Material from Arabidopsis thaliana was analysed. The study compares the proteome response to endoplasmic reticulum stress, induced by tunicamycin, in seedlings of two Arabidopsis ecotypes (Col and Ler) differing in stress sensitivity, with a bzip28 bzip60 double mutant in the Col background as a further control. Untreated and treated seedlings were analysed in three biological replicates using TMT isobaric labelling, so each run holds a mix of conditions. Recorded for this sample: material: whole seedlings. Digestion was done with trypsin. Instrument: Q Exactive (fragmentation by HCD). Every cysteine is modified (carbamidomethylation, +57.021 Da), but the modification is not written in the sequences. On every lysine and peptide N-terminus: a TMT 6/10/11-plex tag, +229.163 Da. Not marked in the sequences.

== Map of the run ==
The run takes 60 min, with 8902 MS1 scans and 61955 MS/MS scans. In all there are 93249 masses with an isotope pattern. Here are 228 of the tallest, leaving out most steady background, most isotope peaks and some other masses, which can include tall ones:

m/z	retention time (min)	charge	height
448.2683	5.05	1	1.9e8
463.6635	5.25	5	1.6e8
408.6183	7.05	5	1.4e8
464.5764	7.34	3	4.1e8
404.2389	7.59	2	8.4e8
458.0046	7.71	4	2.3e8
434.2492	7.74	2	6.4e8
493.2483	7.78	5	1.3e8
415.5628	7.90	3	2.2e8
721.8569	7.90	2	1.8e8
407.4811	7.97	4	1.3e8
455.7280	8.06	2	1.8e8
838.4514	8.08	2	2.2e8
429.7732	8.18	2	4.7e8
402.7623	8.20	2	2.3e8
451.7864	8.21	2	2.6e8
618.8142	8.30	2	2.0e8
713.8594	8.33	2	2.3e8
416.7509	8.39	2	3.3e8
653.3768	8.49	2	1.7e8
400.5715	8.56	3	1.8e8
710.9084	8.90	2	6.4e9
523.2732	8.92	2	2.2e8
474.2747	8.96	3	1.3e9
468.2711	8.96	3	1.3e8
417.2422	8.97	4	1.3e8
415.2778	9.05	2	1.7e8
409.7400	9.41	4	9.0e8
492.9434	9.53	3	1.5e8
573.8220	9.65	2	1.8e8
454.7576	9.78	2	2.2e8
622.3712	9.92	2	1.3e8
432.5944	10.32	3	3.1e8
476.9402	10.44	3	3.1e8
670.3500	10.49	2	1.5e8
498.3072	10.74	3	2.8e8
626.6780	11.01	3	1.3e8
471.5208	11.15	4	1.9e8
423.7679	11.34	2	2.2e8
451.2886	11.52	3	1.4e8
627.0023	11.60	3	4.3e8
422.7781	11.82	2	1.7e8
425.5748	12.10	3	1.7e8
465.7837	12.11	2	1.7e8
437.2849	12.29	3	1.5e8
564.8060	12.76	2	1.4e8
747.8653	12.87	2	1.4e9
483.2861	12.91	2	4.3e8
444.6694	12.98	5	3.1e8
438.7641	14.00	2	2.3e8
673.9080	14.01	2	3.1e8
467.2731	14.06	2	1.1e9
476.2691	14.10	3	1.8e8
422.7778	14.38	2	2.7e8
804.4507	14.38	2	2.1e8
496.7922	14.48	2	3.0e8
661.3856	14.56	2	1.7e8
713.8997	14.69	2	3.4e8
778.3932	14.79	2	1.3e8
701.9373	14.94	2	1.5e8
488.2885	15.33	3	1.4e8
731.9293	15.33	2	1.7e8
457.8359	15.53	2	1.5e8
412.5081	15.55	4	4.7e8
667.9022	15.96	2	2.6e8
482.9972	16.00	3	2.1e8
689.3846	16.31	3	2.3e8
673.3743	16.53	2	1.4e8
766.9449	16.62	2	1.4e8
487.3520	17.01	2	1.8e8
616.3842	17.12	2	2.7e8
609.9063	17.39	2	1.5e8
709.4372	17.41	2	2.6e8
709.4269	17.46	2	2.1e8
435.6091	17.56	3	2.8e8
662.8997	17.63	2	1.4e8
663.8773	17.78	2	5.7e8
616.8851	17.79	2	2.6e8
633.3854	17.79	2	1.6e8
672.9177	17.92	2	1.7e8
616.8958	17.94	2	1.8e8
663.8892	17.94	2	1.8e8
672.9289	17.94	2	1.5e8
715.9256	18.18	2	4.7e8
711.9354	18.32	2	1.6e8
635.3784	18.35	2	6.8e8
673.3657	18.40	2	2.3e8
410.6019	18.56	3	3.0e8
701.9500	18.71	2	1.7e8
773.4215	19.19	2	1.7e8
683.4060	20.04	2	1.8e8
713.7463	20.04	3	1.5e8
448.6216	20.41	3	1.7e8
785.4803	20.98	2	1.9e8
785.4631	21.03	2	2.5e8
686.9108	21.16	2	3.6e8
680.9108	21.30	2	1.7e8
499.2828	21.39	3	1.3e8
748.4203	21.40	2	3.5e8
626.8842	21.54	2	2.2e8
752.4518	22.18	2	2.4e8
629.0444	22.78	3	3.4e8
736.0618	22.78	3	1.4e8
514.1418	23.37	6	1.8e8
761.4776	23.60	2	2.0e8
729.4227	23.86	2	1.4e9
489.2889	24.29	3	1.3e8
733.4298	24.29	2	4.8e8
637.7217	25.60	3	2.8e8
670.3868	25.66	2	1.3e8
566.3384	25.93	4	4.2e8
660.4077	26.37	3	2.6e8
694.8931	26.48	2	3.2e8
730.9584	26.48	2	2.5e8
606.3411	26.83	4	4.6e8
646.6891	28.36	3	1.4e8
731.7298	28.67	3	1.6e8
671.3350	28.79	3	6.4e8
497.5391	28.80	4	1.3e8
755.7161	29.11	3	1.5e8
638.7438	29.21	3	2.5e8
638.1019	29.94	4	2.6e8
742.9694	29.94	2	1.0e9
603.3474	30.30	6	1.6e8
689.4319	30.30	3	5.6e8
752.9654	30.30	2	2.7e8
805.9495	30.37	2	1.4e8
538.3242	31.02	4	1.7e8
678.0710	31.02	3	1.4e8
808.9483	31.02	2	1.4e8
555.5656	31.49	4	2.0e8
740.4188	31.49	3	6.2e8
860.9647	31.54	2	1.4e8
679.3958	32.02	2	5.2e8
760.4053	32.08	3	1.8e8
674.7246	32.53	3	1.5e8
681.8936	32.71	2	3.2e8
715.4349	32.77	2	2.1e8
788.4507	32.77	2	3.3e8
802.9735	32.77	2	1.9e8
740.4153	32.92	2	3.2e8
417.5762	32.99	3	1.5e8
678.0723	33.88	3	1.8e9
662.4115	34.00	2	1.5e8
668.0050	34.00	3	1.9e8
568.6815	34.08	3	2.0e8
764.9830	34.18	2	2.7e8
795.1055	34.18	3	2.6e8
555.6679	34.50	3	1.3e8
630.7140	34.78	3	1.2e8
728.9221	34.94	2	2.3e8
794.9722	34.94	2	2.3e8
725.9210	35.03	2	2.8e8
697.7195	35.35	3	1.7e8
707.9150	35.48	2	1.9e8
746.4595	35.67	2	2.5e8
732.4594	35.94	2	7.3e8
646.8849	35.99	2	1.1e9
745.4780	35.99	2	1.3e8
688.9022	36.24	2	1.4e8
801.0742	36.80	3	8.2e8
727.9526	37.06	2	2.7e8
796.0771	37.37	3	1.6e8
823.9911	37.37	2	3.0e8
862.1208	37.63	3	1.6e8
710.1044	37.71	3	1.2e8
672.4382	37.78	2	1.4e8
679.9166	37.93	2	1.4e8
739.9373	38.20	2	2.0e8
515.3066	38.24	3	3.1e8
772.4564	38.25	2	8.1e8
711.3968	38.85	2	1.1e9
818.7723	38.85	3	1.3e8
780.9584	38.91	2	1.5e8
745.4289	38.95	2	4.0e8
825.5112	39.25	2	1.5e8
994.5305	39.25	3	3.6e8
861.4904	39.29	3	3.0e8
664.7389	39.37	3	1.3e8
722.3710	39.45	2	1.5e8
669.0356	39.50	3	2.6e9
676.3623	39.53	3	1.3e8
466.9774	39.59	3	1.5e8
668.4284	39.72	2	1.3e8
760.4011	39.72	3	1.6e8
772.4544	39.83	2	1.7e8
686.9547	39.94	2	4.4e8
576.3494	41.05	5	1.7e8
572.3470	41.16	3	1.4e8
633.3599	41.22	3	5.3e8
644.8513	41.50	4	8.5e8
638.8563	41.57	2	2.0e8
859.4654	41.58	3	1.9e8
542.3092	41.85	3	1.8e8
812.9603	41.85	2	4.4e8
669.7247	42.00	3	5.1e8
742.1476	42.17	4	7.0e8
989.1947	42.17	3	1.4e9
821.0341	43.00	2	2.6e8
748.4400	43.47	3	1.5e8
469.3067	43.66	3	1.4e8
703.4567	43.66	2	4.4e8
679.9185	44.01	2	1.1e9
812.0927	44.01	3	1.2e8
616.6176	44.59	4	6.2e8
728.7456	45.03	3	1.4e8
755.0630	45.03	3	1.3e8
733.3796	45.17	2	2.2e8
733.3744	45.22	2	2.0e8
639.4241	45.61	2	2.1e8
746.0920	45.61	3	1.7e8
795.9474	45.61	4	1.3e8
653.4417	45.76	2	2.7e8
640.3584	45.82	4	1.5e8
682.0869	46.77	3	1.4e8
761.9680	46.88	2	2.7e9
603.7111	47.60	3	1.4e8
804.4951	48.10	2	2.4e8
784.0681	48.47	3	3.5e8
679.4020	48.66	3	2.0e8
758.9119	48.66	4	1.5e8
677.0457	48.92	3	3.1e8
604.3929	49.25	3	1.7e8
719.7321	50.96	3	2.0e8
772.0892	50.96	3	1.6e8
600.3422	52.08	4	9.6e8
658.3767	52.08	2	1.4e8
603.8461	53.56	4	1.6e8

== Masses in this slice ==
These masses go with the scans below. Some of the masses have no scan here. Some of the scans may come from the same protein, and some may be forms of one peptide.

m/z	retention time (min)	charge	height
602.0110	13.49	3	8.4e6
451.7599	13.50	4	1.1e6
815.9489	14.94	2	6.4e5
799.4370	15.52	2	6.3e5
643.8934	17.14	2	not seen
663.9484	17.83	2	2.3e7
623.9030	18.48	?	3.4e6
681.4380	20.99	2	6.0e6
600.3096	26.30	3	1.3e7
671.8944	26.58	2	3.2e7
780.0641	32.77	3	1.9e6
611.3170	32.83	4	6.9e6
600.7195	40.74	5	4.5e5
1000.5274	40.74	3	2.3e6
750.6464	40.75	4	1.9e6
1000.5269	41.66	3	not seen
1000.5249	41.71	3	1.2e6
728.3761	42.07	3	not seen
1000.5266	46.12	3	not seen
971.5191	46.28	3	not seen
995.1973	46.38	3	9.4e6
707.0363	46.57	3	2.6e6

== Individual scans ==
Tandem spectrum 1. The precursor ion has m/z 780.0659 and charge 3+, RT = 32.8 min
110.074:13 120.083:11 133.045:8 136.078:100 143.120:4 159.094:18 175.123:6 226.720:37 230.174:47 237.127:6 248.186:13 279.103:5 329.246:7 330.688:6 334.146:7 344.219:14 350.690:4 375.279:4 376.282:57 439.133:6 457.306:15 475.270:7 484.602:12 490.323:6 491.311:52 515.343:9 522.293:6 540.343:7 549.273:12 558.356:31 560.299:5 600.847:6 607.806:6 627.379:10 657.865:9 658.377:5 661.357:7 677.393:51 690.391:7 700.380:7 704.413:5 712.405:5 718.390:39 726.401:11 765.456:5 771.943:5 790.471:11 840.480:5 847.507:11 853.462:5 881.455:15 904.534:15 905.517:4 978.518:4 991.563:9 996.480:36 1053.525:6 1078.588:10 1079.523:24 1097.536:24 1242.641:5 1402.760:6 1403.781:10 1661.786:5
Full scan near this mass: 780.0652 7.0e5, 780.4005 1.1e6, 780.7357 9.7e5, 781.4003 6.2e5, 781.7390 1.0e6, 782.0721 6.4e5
ID: NLTCYDTYSSGGLWDK
Match confidence: 99%
Peaks accounted for: 133.045 [immonium C(cam)]; 136.078 [immonium Y]; 159.094 [immonium W]; 230.174 [cleaved tag]; 279.103 [int YD]; 330.688 [y3-NH3^2+]; 344.219 [b1]; 376.282 [y1]; 439.133 [int CYD]; 457.306 [b2]; 491.311 [y2]; 540.343 [b3-H2O]; 558.356 [b3]; 677.393 [y3]; 690.391 [a4]; 700.380 [b4-H2O]; 718.390 [b4]; 790.471 [y4]; 847.507 [y5]; 853.462 [a5]; 881.455 [b5]; 904.534 [y6]; 991.563 [y7]; 996.480 [b6]; 1078.588 [y8]; 1079.523 [b7-H2O]; 1097.536 [b7]; 1661.786 [b13]

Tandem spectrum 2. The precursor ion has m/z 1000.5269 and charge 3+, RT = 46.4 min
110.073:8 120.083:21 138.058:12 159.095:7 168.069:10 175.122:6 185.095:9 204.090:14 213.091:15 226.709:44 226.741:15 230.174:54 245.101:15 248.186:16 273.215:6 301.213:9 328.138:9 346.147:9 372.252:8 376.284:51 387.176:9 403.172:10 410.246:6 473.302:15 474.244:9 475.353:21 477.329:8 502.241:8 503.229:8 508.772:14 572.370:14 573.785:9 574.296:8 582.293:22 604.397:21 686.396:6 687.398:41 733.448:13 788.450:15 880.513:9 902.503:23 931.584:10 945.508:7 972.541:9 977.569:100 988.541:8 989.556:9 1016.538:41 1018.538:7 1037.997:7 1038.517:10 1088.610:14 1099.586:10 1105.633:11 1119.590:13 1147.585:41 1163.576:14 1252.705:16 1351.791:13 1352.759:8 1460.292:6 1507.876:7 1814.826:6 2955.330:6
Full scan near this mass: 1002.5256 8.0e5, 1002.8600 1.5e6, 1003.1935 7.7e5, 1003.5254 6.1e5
ID: AATVDTNNMPM(+15.99)TGVVFQPFEEVK
Match confidence: 65%
Lower-ranked matches: AATVDTNNM(+15.99)PMTGVVFQPFEEVK (35%)
Peaks accounted for under the best match: 120.083 [immonium F]; 230.174 [cleaved tag]; 245.101 [int PM(+15.99)]; 273.215 [a1]; 301.213 [b1]; 328.138 [int PM(+15.99)T-H2O]; 346.147 [int PM(+15.99)T]; 372.252 [b2]; 376.284 [y1]; 403.172 [int PM(+15.99)TG]; 473.302 [b3]; 475.353 [y2]; 502.241 [int QPFE]; 503.229 [int PFEE]; 572.370 [b4]; 604.397 [y3]; 687.398 [b5]; 733.448 [y4]; 788.450 [b6]; 880.513 [y5]; 902.503 [b7]; 977.569 [y6]; 988.541 [a8]; 989.556 [a8 13C]; 1016.538 [b8]; 1088.610 [y7-NH3]; 1105.633 [y7]; 1119.590 [a9]; 1147.585 [b9]; 1252.705 [y8]; 1351.791 [y9]; 1507.876 [y11]

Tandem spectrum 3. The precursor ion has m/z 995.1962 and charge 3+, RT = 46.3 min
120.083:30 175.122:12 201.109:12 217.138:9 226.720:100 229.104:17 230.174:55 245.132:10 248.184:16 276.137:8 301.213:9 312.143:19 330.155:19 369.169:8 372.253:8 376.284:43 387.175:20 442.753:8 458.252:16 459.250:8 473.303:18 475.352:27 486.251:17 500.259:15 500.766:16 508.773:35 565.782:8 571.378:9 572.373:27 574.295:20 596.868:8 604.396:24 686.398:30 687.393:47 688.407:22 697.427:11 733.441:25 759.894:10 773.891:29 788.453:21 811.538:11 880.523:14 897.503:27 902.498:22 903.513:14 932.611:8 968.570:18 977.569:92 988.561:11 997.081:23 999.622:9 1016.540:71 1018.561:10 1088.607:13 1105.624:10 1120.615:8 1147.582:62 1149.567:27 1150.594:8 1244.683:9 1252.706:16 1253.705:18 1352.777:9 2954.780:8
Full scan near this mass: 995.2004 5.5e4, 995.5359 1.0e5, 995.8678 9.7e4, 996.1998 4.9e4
ID: AATVDTNNMPMTGVVFQPFEEVK
Match confidence: 99%
Peaks accounted for: 120.083 [immonium F]; 201.109 [int MP-CO]; 217.138 [int PF-CO]; 229.104 [int MP]; 230.174 [cleaved tag]; 245.132 [int PF]; 276.137 [int FQ]; 301.213 [b1]; 312.143 [int PMT-H2O]; 330.155 [int PMT]; 372.253 [b2]; 376.284 [y1]; 387.175 [int PMTG]; 473.303 [b3]; 475.352 [y2]; 486.251 [int PMTGV]; 572.373 [b4]; 604.396 [y3]; 687.393 [b5]; 688.407 [b5 13C]; 733.441 [y4]; 788.453 [b6]; 880.523 [y5]; 902.498 [b7]; 903.513 [b7 13C]; 977.569 [y6]; 1016.540 [b8]; 1088.607 [y7-NH3]; 1105.624 [y7]; 1147.582 [b9]; 1252.706 [y8]; 1253.705 [y8 13C]

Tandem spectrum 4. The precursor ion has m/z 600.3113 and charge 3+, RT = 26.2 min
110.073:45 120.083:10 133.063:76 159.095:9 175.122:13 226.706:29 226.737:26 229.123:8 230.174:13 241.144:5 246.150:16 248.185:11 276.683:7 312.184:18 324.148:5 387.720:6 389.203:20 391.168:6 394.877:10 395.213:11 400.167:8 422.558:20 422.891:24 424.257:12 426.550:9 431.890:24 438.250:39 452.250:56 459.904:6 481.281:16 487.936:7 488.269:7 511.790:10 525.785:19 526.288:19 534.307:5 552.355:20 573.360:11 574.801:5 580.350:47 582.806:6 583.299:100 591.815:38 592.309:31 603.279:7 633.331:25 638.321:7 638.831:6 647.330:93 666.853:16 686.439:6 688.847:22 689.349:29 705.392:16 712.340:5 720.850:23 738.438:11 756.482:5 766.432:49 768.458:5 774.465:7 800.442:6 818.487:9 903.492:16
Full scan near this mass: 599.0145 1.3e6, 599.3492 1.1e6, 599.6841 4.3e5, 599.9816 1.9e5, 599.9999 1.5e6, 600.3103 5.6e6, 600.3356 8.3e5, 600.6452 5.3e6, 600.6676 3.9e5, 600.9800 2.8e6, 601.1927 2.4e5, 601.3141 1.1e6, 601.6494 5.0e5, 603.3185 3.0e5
ID: GHGVWHFDQM(+15.99)LLN
Match confidence: 99%
Peaks accounted for: 110.073 [immonium H]; 120.083 [immonium F]; 133.063 [y1]; 159.095 [immonium W]; 229.123 [y2-NH3]; 230.174 [cleaved tag]; 241.144 [b3^2+]; 246.150 [y2]; 324.148 [int WH]; 391.168 [int FDQ]; 400.167 [int HFD]; 424.257 [b2]; 452.250 [b6^2+]; 481.281 [b3]; 488.269 [y4-H2O]; 525.785 [b7^2+]; 526.288 [b7^2+ 13C]; 552.355 [a4]; 580.350 [b4]; 583.299 [b8^2+]; 638.321 [b9-H2O^2+]; 638.831 [b9-H2O^2+ 13C]; 647.330 [b9^2+]; 712.340 [b10-NH3^2+]; 720.850 [b10^2+]; 738.438 [a5]; 766.432 [b5]; 903.492 [b6]

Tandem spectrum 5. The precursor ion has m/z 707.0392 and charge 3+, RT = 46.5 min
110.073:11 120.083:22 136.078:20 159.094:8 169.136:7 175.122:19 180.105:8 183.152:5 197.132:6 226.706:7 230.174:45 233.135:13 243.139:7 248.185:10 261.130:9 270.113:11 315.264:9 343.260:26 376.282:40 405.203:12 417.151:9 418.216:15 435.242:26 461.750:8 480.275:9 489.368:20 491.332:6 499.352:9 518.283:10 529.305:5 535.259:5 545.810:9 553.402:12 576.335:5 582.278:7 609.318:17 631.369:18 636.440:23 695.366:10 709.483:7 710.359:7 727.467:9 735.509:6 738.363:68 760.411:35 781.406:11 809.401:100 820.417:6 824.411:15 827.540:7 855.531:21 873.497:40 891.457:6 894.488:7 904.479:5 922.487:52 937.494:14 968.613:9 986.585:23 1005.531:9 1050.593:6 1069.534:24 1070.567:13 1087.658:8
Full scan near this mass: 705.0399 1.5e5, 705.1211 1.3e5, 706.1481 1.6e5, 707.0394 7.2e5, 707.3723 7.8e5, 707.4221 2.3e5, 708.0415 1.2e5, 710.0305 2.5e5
ID: SYEEALM(+15.99)ILELM(+15.99)PYR
Match confidence: 99%
Peaks accounted for: 136.078 [immonium Y]; 175.122 [y1]; 230.174 [cleaved tag]; 233.135 [int LM(+15.99)-CO]; 243.139 [int LE]; 261.130 [int LM(+15.99)]; 418.216 [y3-NH3]; 435.242 [y3]; 480.275 [b2]; 518.283 [y4-CH4SO]; 582.278 [y4]; 609.318 [b3]; 631.369 [y5-CH4SO]; 695.366 [y5]; 710.359 [a4]; 738.363 [b4]; 760.411 [y6-CH4SO]; 781.406 [a5]; 809.401 [b5]; 820.417 [y13^2+]; 824.411 [y6]; 873.497 [y7-CH4SO]; 894.488 [a6]; 904.479 [b6-H2O]; 922.487 [b6]; 937.494 [y7]; 986.585 [y8-CH4SO]; 1005.531 [b7-CH4SO]; 1069.534 [b7]

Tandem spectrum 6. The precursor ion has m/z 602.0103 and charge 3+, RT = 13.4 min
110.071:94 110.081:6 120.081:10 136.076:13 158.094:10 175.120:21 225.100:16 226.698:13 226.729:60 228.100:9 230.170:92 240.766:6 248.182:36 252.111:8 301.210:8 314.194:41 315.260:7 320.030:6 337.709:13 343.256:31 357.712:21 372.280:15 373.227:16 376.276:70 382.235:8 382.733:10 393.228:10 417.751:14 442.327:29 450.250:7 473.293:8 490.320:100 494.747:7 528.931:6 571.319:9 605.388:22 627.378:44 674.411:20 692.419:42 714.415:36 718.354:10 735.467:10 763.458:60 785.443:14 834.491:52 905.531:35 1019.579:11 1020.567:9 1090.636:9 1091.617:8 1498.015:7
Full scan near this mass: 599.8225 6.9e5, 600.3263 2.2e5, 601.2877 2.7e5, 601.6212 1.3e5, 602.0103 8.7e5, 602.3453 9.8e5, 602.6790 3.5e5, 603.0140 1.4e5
ID: LVYSAAANASHNK
Match confidence: 90%
Peaks accounted for: 110.071 [immonium H]; 136.076 [immonium Y]; 225.100 [int SH]; 230.170 [cleaved tag]; 252.111 [int HN]; 314.194 [y3^2+]; 315.260 [a1]; 343.256 [b1]; 357.712 [y4^2+]; 376.276 [y1]; 393.228 [y5^2+]; 442.327 [b2]; 450.250 [y6^2+]; 473.293 [y2-NH3]; 490.320 [y2]; 605.388 [b3]; 627.378 [y3]; 674.411 [b4-H2O]; 692.419 [b4]; 714.415 [y4]; 735.467 [a5]; 763.458 [b5]; 785.443 [y5]; 834.491 [b6]; 905.531 [b7]; 1019.579 [b8]; 1020.567 [b8 13C]

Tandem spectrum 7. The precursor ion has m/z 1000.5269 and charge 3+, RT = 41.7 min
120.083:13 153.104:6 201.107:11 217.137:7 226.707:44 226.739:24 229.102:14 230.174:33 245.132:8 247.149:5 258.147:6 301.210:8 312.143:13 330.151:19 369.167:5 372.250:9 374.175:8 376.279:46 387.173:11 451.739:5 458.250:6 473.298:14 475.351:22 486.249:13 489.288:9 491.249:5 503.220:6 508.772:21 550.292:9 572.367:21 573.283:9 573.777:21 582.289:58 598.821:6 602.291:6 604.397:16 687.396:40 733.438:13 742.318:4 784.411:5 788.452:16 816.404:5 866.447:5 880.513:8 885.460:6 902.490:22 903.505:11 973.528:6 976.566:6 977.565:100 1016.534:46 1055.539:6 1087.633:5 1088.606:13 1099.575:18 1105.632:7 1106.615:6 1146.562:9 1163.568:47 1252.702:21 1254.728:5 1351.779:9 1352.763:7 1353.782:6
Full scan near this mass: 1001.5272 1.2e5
Against scan 3, the neutral mass is about 15.99 Da heavier. Recurring here: scan 3's y1, y2, y3, y4, y5, y6, y7 and y8. Moved by the same mass: scan 3's b9 to 1163.568.
ID: AATVDTNNM(+15.99)PMTGVVFQPFEEVK
Match confidence: 99%
Peaks accounted for: 120.083 [immonium F]; 201.107 [int PM-CO]; 217.137 [int PF-CO]; 229.102 [int PM]; 230.174 [cleaved tag]; 245.132 [int PF]; 247.149 [int VF]; 258.147 [int TGV]; 301.210 [b1]; 330.151 [int TNN]; 372.250 [b2]; 374.175 [int PFE]; 376.279 [y1]; 387.173 [int PMTG]; 473.298 [b3]; 475.351 [y2]; 486.249 [int PMTGV]; 489.288 [y6^2+]; 503.220 [int PFEE]; 572.367 [b4]; 602.291 [int PFEEV]; 604.397 [y3]; 687.396 [b5]; 733.438 [y4]; 788.452 [b6]; 880.513 [y5]; 885.460 [b7-NH3]; 902.490 [b7]; 903.505 [b7 13C]; 977.565 [y6]; 1016.534 [b8]; 1087.633 [y7-H2O]; 1088.606 [y7-NH3]; 1099.575 [b9-CH4SO]; 1105.632 [y7]; 1146.562 [b9-NH3]; 1163.568 [b9]; 1252.702 [y8]; 1351.779 [y9]; 1352.763 [y9 13C]; 1353.782 [y9 13C2]

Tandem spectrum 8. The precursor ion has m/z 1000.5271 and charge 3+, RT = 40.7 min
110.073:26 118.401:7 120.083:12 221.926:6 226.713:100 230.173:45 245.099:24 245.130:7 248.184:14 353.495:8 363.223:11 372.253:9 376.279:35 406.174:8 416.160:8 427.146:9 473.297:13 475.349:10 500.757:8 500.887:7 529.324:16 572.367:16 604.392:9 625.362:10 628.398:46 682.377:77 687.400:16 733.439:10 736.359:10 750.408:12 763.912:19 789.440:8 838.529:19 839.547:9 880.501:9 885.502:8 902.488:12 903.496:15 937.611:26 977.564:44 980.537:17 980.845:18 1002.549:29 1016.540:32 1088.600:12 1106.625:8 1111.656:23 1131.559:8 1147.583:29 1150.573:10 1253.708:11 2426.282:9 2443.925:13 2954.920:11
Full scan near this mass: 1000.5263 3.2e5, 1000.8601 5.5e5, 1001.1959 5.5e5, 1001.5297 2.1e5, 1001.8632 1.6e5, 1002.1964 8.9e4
The same precursor as scan 7. A modification may sit on another residue here, which would move the fragments between the two sites. Shared peaks include that scan's b7, b8, y1, y2, y3, y4, y5 and y6.
ID: AATVDTNNMPM(+15.99)TGVVFQPFEEVK
Match confidence: 95%
Peaks accounted for: 120.083 [immonium F]; 230.173 [cleaved tag]; 372.253 [b2]; 376.279 [y1]; 473.297 [b3]; 475.349 [y2]; 572.367 [b4]; 604.392 [y3]; 687.400 [b5]; 733.439 [y4]; 880.501 [y5]; 902.488 [b7]; 977.564 [y6]; 1016.540 [b8]; 1088.600 [y7-NH3]; 1147.583 [b9]

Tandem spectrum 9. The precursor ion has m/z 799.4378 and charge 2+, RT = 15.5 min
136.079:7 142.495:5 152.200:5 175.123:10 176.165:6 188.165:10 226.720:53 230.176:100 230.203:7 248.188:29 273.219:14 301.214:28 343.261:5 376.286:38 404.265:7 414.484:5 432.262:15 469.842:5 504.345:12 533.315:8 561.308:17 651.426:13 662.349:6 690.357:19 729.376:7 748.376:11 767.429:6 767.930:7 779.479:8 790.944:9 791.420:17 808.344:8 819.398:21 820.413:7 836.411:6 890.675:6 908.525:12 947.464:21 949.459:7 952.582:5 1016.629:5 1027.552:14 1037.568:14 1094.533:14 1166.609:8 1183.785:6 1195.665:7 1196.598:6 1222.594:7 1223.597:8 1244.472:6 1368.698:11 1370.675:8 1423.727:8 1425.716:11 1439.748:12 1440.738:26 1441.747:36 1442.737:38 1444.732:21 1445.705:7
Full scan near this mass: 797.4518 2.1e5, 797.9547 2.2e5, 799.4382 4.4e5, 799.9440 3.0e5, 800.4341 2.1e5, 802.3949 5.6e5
ID: AMEEEQFQK
Match confidence: 99%
Peaks accounted for: 230.176 [cleaved tag]; 273.219 [a1]; 301.214 [b1]; 376.286 [y1]; 404.265 [a2]; 432.262 [b2]; 504.345 [y2]; 533.315 [a3]; 561.308 [b3]; 651.426 [y3]; 662.349 [a4]; 690.357 [b4]; 779.479 [y4]; 790.944 [precursor-NH3^2+]; 819.398 [b5]; 820.413 [b5 13C]; 908.525 [y5]; 947.464 [b6]; 1037.568 [y6]; 1094.533 [b7]; 1166.609 [y7]; 1222.594 [b8]; 1223.597 [b8 13C]

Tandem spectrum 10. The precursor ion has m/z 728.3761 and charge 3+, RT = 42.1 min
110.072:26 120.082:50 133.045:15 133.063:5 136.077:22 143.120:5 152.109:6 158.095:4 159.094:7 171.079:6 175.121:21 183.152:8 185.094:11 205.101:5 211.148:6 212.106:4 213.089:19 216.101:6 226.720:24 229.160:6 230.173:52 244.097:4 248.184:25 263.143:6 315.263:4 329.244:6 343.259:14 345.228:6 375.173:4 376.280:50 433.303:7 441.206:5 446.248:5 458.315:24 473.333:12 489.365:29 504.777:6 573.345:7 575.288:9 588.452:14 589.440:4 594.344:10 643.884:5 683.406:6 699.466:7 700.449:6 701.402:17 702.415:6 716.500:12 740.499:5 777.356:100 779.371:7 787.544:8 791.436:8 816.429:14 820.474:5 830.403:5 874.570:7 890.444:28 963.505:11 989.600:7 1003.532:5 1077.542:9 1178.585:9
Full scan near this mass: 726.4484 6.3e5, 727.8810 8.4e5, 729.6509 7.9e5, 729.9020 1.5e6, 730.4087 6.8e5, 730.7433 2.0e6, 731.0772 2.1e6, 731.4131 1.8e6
ID: DTESDILTNFDQDLGIR picked at isotope +2
Match confidence: 95%
Peaks accounted for: 120.082 [immonium F]; 158.095 [y1-NH3]; 175.121 [y1]; 230.173 [cleaved tag]; 345.228 [y3]; 446.248 [b2]; 458.315 [y4]; 573.345 [y5]; 575.288 [b3]; 701.402 [y6]; 702.415 [y6 13C]; 777.356 [b5]; 816.429 [y7]; 890.444 [b6]; 963.505 [y8]; 1003.532 [b7]; 1077.542 [y9]; 1178.585 [y10]

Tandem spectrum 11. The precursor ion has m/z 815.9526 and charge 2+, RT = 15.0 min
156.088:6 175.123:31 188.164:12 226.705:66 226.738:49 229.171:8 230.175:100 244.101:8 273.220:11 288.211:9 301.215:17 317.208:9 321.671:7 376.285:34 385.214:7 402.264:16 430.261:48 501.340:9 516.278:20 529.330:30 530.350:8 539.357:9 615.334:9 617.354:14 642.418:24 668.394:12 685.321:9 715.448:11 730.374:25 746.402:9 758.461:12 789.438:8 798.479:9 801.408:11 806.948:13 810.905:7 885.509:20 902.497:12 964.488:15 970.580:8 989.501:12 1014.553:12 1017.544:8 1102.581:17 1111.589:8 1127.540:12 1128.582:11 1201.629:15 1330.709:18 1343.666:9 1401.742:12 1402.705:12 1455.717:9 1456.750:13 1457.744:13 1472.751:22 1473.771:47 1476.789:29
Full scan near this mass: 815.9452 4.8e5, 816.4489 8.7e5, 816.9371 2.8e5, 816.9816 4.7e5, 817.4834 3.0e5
ID: AEVLNEENTNLR
Match confidence: 99%
Peaks accounted for: 175.123 [y1]; 230.175 [cleaved tag]; 273.220 [a1]; 288.211 [y2]; 301.215 [b1]; 402.264 [a2]; 430.261 [b2]; 501.340 [a3]; 529.330 [b3]; 617.354 [y5]; 642.418 [b4]; 746.402 [y6]; 806.948 [precursor-H2O^2+]; 885.509 [b6]; 989.501 [y8]; 1014.553 [b7]; 1102.581 [y9]; 1111.589 [b8-NH3]; 1128.582 [b8]; 1201.629 [y10]; 1330.709 [y11]; 1343.666 [b10]; 1456.750 [b11]; 1457.744 [b11 13C]

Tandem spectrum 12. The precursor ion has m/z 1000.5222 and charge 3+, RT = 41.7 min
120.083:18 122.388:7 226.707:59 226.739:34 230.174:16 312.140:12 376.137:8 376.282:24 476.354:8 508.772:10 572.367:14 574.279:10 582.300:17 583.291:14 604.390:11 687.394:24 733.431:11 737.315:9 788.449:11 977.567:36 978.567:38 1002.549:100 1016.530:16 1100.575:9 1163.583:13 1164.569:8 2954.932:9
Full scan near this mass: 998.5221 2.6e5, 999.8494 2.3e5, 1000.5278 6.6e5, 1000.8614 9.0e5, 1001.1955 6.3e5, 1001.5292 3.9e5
Same precursor as scan 7 and at about the same time. Shared peaks include scan 7's b5, b6, b8, b9, y1, y3, y4 and y6.
ID: AATVDTNNM(+15.99)PMTGVVFQPFEEVK
Match confidence: 85%
Peaks accounted for: 120.083 [immonium F]; 230.174 [cleaved tag]; 376.137 [int NNM(+15.99)]; 376.282 [y1]; 572.367 [b4]; 604.390 [y3]; 687.394 [b5]; 733.431 [y4]; 788.449 [b6]; 977.567 [y6]; 978.567 [y6 13C]; 1016.530 [b8]; 1163.583 [b9]; 1164.569 [b9 13C]

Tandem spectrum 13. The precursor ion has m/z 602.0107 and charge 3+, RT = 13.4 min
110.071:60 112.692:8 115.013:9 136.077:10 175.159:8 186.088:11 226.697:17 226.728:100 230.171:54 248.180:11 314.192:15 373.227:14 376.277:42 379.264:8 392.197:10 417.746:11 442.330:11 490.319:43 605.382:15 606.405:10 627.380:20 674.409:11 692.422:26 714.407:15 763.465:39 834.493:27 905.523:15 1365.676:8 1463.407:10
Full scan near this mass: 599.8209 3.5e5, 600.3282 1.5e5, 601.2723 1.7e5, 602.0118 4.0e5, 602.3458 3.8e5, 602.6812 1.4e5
The same precursor as scan 6 and at about the same time. Shared peaks include that scan's b5, b6, b7, y1, y2, y3, y3^2+ and y4.
ID: LVYSAAANASHNK
Match confidence: 90%
Peaks accounted for: 110.071 [immonium H]; 136.077 [immonium Y]; 186.088 [int AN]; 230.171 [cleaved tag]; 314.192 [y3^2+]; 376.277 [y1]; 442.330 [b2]; 490.319 [y2]; 605.382 [b3]; 627.380 [y3]; 674.409 [b4-H2O]; 692.422 [b4]; 714.407 [y4]; 763.465 [b5]; 834.493 [b6]; 905.523 [b7]

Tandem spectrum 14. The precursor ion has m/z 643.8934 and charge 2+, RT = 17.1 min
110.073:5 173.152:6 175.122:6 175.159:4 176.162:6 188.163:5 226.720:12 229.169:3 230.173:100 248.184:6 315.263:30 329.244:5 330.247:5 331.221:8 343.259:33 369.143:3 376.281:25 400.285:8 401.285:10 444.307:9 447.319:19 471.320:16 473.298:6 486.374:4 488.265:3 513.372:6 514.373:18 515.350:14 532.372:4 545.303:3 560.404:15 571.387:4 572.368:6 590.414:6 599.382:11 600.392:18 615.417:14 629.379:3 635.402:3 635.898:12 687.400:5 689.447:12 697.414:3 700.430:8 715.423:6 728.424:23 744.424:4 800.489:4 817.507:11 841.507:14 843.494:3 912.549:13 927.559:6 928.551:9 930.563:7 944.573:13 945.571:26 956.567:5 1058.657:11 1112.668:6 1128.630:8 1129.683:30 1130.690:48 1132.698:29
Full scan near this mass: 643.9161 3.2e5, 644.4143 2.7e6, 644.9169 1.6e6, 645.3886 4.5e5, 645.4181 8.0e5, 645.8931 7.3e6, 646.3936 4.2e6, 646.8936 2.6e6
ID: TAAVN(+0.98)GVLVGR
Match confidence: 90%
Peaks accounted for: 175.122 [y1]; 230.173 [cleaved tag]; 331.221 [b1]; 444.307 [y4]; 473.298 [b3]; 572.368 [b4]; 600.392 [y6]; 687.400 [b5]; 715.423 [y7]; 744.424 [b6]; 843.494 [b7]; 956.567 [b8]; 1112.668 [b10]

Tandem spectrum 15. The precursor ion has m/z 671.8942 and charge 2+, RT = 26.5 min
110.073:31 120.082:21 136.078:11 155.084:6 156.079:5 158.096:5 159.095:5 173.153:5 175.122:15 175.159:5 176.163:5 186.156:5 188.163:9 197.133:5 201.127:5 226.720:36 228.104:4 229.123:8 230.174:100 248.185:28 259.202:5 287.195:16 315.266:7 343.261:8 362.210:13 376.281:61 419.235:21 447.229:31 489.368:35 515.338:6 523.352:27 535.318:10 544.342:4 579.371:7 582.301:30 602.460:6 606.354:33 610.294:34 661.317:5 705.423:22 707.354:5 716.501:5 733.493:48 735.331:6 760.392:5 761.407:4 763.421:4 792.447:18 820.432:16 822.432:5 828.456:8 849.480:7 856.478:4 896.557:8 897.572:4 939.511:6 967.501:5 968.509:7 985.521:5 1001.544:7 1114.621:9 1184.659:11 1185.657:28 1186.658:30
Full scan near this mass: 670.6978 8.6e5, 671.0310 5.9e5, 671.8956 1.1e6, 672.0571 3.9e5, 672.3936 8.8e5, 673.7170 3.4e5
ID: GCYPIFK
Match confidence: 99%
Peaks accounted for: 120.082 [immonium F]; 136.078 [immonium Y]; 230.174 [cleaved tag]; 259.202 [a1]; 287.195 [b1]; 376.281 [y1]; 419.235 [a2]; 447.229 [b2]; 523.352 [y2]; 582.301 [a3]; 610.294 [b3]; 707.354 [b4]; 733.493 [y4]; 792.447 [a5]; 820.432 [b5]; 896.557 [y5]; 897.572 [y5 13C]; 939.511 [a6]; 967.501 [b6]

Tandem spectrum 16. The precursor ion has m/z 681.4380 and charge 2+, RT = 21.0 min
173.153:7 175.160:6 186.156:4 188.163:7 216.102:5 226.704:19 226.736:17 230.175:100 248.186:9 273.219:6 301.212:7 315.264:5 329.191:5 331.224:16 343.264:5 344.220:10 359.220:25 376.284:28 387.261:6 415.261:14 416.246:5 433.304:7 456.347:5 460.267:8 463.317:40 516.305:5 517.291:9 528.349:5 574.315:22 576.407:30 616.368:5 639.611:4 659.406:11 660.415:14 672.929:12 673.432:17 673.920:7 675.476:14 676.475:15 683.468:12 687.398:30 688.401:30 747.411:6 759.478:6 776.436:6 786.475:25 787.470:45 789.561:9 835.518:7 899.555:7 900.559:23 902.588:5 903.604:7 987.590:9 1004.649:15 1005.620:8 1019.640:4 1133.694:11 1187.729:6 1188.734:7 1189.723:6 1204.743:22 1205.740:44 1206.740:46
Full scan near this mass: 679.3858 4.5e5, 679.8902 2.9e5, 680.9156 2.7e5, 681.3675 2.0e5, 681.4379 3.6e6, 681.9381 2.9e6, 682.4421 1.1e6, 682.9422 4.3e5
ID: ETNLVISK
Match confidence: 99%
Peaks accounted for: 230.175 [cleaved tag]; 329.191 [int TNL]; 331.224 [a1]; 359.220 [b1]; 376.284 [y1]; 460.267 [b2]; 463.317 [y2]; 574.315 [b3]; 576.407 [y3]; 659.406 [a4]; 672.929 [precursor-NH3^2+]; 673.432 [precursor-NH3^2+ 13C]; 675.476 [y4]; 687.398 [b4]; 786.475 [b5]; 899.555 [b6]; 902.588 [y6]
Likely also present: NAISTALSK, 2+, precursor 681.93. Ions: 415.261 [b2]; 528.349 [b3]; 787.470 [b6]; 835.518 [y6]; 900.559 [b7]; 987.590 [b8]; 1019.640 [y8]

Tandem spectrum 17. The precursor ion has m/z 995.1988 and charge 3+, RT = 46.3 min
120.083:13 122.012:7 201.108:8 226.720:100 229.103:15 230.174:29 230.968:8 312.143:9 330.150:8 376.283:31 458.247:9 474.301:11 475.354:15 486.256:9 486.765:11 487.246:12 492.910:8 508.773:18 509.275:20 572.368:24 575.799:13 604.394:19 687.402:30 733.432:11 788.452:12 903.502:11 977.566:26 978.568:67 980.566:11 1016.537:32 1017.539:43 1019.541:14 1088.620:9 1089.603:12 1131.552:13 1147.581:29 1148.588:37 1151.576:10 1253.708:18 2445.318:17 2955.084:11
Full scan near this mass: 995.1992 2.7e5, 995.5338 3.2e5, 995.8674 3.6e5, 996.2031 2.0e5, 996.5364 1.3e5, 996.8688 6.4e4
Same precursor as scan 3 and at about the same time. Shared peaks include that scan's b6, b8, b9, y1, y2, y3, y4 and y6.
ID: AATVDTNNMPMTGVVFQPFEEVK
Match confidence: 90%
Peaks accounted for: 120.083 [immonium F]; 230.174 [cleaved tag]; 330.150 [int TNN]; 376.283 [y1]; 475.354 [y2]; 572.368 [b4]; 604.394 [y3]; 687.402 [b5]; 733.432 [y4]; 788.452 [b6]; 977.566 [y6]; 1016.537 [b8]; 1088.620 [y7-NH3]; 1147.581 [b9]; 1148.588 [b9 13C]

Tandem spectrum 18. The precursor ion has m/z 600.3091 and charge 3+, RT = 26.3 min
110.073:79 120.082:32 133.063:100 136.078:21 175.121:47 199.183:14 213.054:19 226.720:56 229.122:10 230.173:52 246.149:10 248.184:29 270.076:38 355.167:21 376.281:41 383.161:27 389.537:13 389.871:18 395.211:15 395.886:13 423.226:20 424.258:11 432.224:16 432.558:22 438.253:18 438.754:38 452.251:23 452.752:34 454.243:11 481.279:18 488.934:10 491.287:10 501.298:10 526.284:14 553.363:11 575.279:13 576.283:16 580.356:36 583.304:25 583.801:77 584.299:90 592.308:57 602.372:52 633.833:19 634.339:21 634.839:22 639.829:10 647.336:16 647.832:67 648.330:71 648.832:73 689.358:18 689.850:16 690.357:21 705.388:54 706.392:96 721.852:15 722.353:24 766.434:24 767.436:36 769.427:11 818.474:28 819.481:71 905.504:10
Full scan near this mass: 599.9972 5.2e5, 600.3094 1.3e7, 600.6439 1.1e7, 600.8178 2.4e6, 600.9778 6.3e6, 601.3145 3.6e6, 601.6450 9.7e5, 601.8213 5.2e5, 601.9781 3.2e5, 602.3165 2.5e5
The same precursor as scan 4 and at about the same time. The peaks in common include scan 4's b3, b4, b5, b6^2+, b8^2+, b9^2+, y1 and y2.
ID: GHGVWHFDQM(+15.99)LLN
Match confidence: 99%
Peaks accounted for: 110.073 [immonium H]; 120.082 [immonium F]; 133.063 [y1]; 229.122 [y2-NH3]; 230.173 [cleaved tag]; 246.149 [y2]; 423.226 [int VWH]; 424.258 [b2]; 452.251 [b6^2+]; 481.279 [b3]; 580.356 [b4]; 583.304 [b8^2+]; 634.339 [y5]; 647.336 [b9^2+]; 766.434 [b5]

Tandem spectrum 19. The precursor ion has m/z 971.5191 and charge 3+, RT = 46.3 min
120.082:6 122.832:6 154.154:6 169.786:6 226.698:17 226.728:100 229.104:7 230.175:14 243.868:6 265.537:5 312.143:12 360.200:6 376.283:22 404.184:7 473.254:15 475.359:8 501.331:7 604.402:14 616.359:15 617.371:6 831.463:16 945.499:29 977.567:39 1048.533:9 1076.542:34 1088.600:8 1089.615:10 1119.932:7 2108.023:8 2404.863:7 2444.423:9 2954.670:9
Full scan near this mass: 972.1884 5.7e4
Against scan 3, the neutral mass is about 71.03 Da lighter. The peaks in common include that scan's y1, y2, y3 and y6. Moved by the same mass: that scan's b4 to 501.331 (b3 here), b5 to 616.359 (b4 here), b7 to 831.463 (b6 here), b8 to 945.499 (b7 here), b9 to 1076.542 (b8 here).
ID: ATVDTNNMPMTGVVFQPFEEVK
Match confidence: 90%
Peaks accounted for: 120.082 [immonium F]; 229.104 [int MP]; 230.175 [cleaved tag]; 376.283 [y1]; 475.359 [y2]; 501.331 [b3]; 604.402 [y3]; 616.359 [b4]; 617.371 [b4 13C]; 831.463 [b6]; 945.499 [b7]; 977.567 [y6]; 1048.533 [a8]; 1076.542 [b8]; 1088.600 [y7-NH3]; 1089.615 [y7-NH3 13C]

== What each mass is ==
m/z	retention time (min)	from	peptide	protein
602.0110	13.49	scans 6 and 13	LVYSAAANASHNK	rpl22
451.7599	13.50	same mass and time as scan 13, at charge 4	LVYSAAANASHNK	rpl22
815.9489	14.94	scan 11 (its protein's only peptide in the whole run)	AEVLNEENTNLR	BZIP16 (rests on one peptide)
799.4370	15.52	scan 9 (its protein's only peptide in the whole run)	AMEEEQFQK	Small ribosomal subunit protein uS15c (A0A7G2E4H0) (rests on one peptide)
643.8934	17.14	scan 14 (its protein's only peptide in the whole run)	TAAVN(+0.98)GVLVGR	EMB2731 (rests on one peptide)
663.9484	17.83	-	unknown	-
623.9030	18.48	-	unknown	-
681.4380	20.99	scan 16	ETNLVISK	rpl22
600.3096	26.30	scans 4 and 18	GHGVWHFDQM(+15.99)LLN	FER1 (or a close relative)
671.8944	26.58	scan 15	GCYPIFK	rpl22
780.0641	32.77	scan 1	NLTCYDTYSSGGLWDK	rpl22
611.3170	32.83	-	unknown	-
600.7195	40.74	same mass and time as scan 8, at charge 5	AATVDTNNMPM(+15.99)TGVVFQPFEEVK	FER1
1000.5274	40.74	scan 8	AATVDTNNMPM(+15.99)TGVVFQPFEEVK	FER1
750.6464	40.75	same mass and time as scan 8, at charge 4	AATVDTNNMPM(+15.99)TGVVFQPFEEVK	FER1
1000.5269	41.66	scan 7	AATVDTNNM(+15.99)PMTGVVFQPFEEVK	FER1
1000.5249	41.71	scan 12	AATVDTNNM(+15.99)PMTGVVFQPFEEVK	FER1
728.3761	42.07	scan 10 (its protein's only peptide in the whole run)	DTESDILTNFDQDLGIR picked at isotope +2	AVT6E (rests on one peptide)
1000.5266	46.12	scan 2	AATVDTNNMPM(+15.99)TGVVFQPFEEVK (site uncertain)	FER1
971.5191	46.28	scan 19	ATVDTNNMPMTGVVFQPFEEVK	FER1
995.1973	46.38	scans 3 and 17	AATVDTNNMPMTGVVFQPFEEVK	FER1
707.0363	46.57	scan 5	SYEEALM(+15.99)ILELM(+15.99)PYR	rpl22

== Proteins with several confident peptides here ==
- Scans 1, 5, 6, 13, 15 and 16: 5 peptides of Large ribosomal subunit protein uL22c (rpl22, P56795). These scans cover residues 38-72, 76-83 and 144-159 of its 160 residues.
- Scans 2, 3, 4, 7, 8, 12, 17, 18 and 19: 3 peptides of Ferritin-1, chloroplastic (FER1, Q39101). These scans cover residues 49-71 and 243-255 of its 255 residues. 1 of the peptides could also come from a close relative.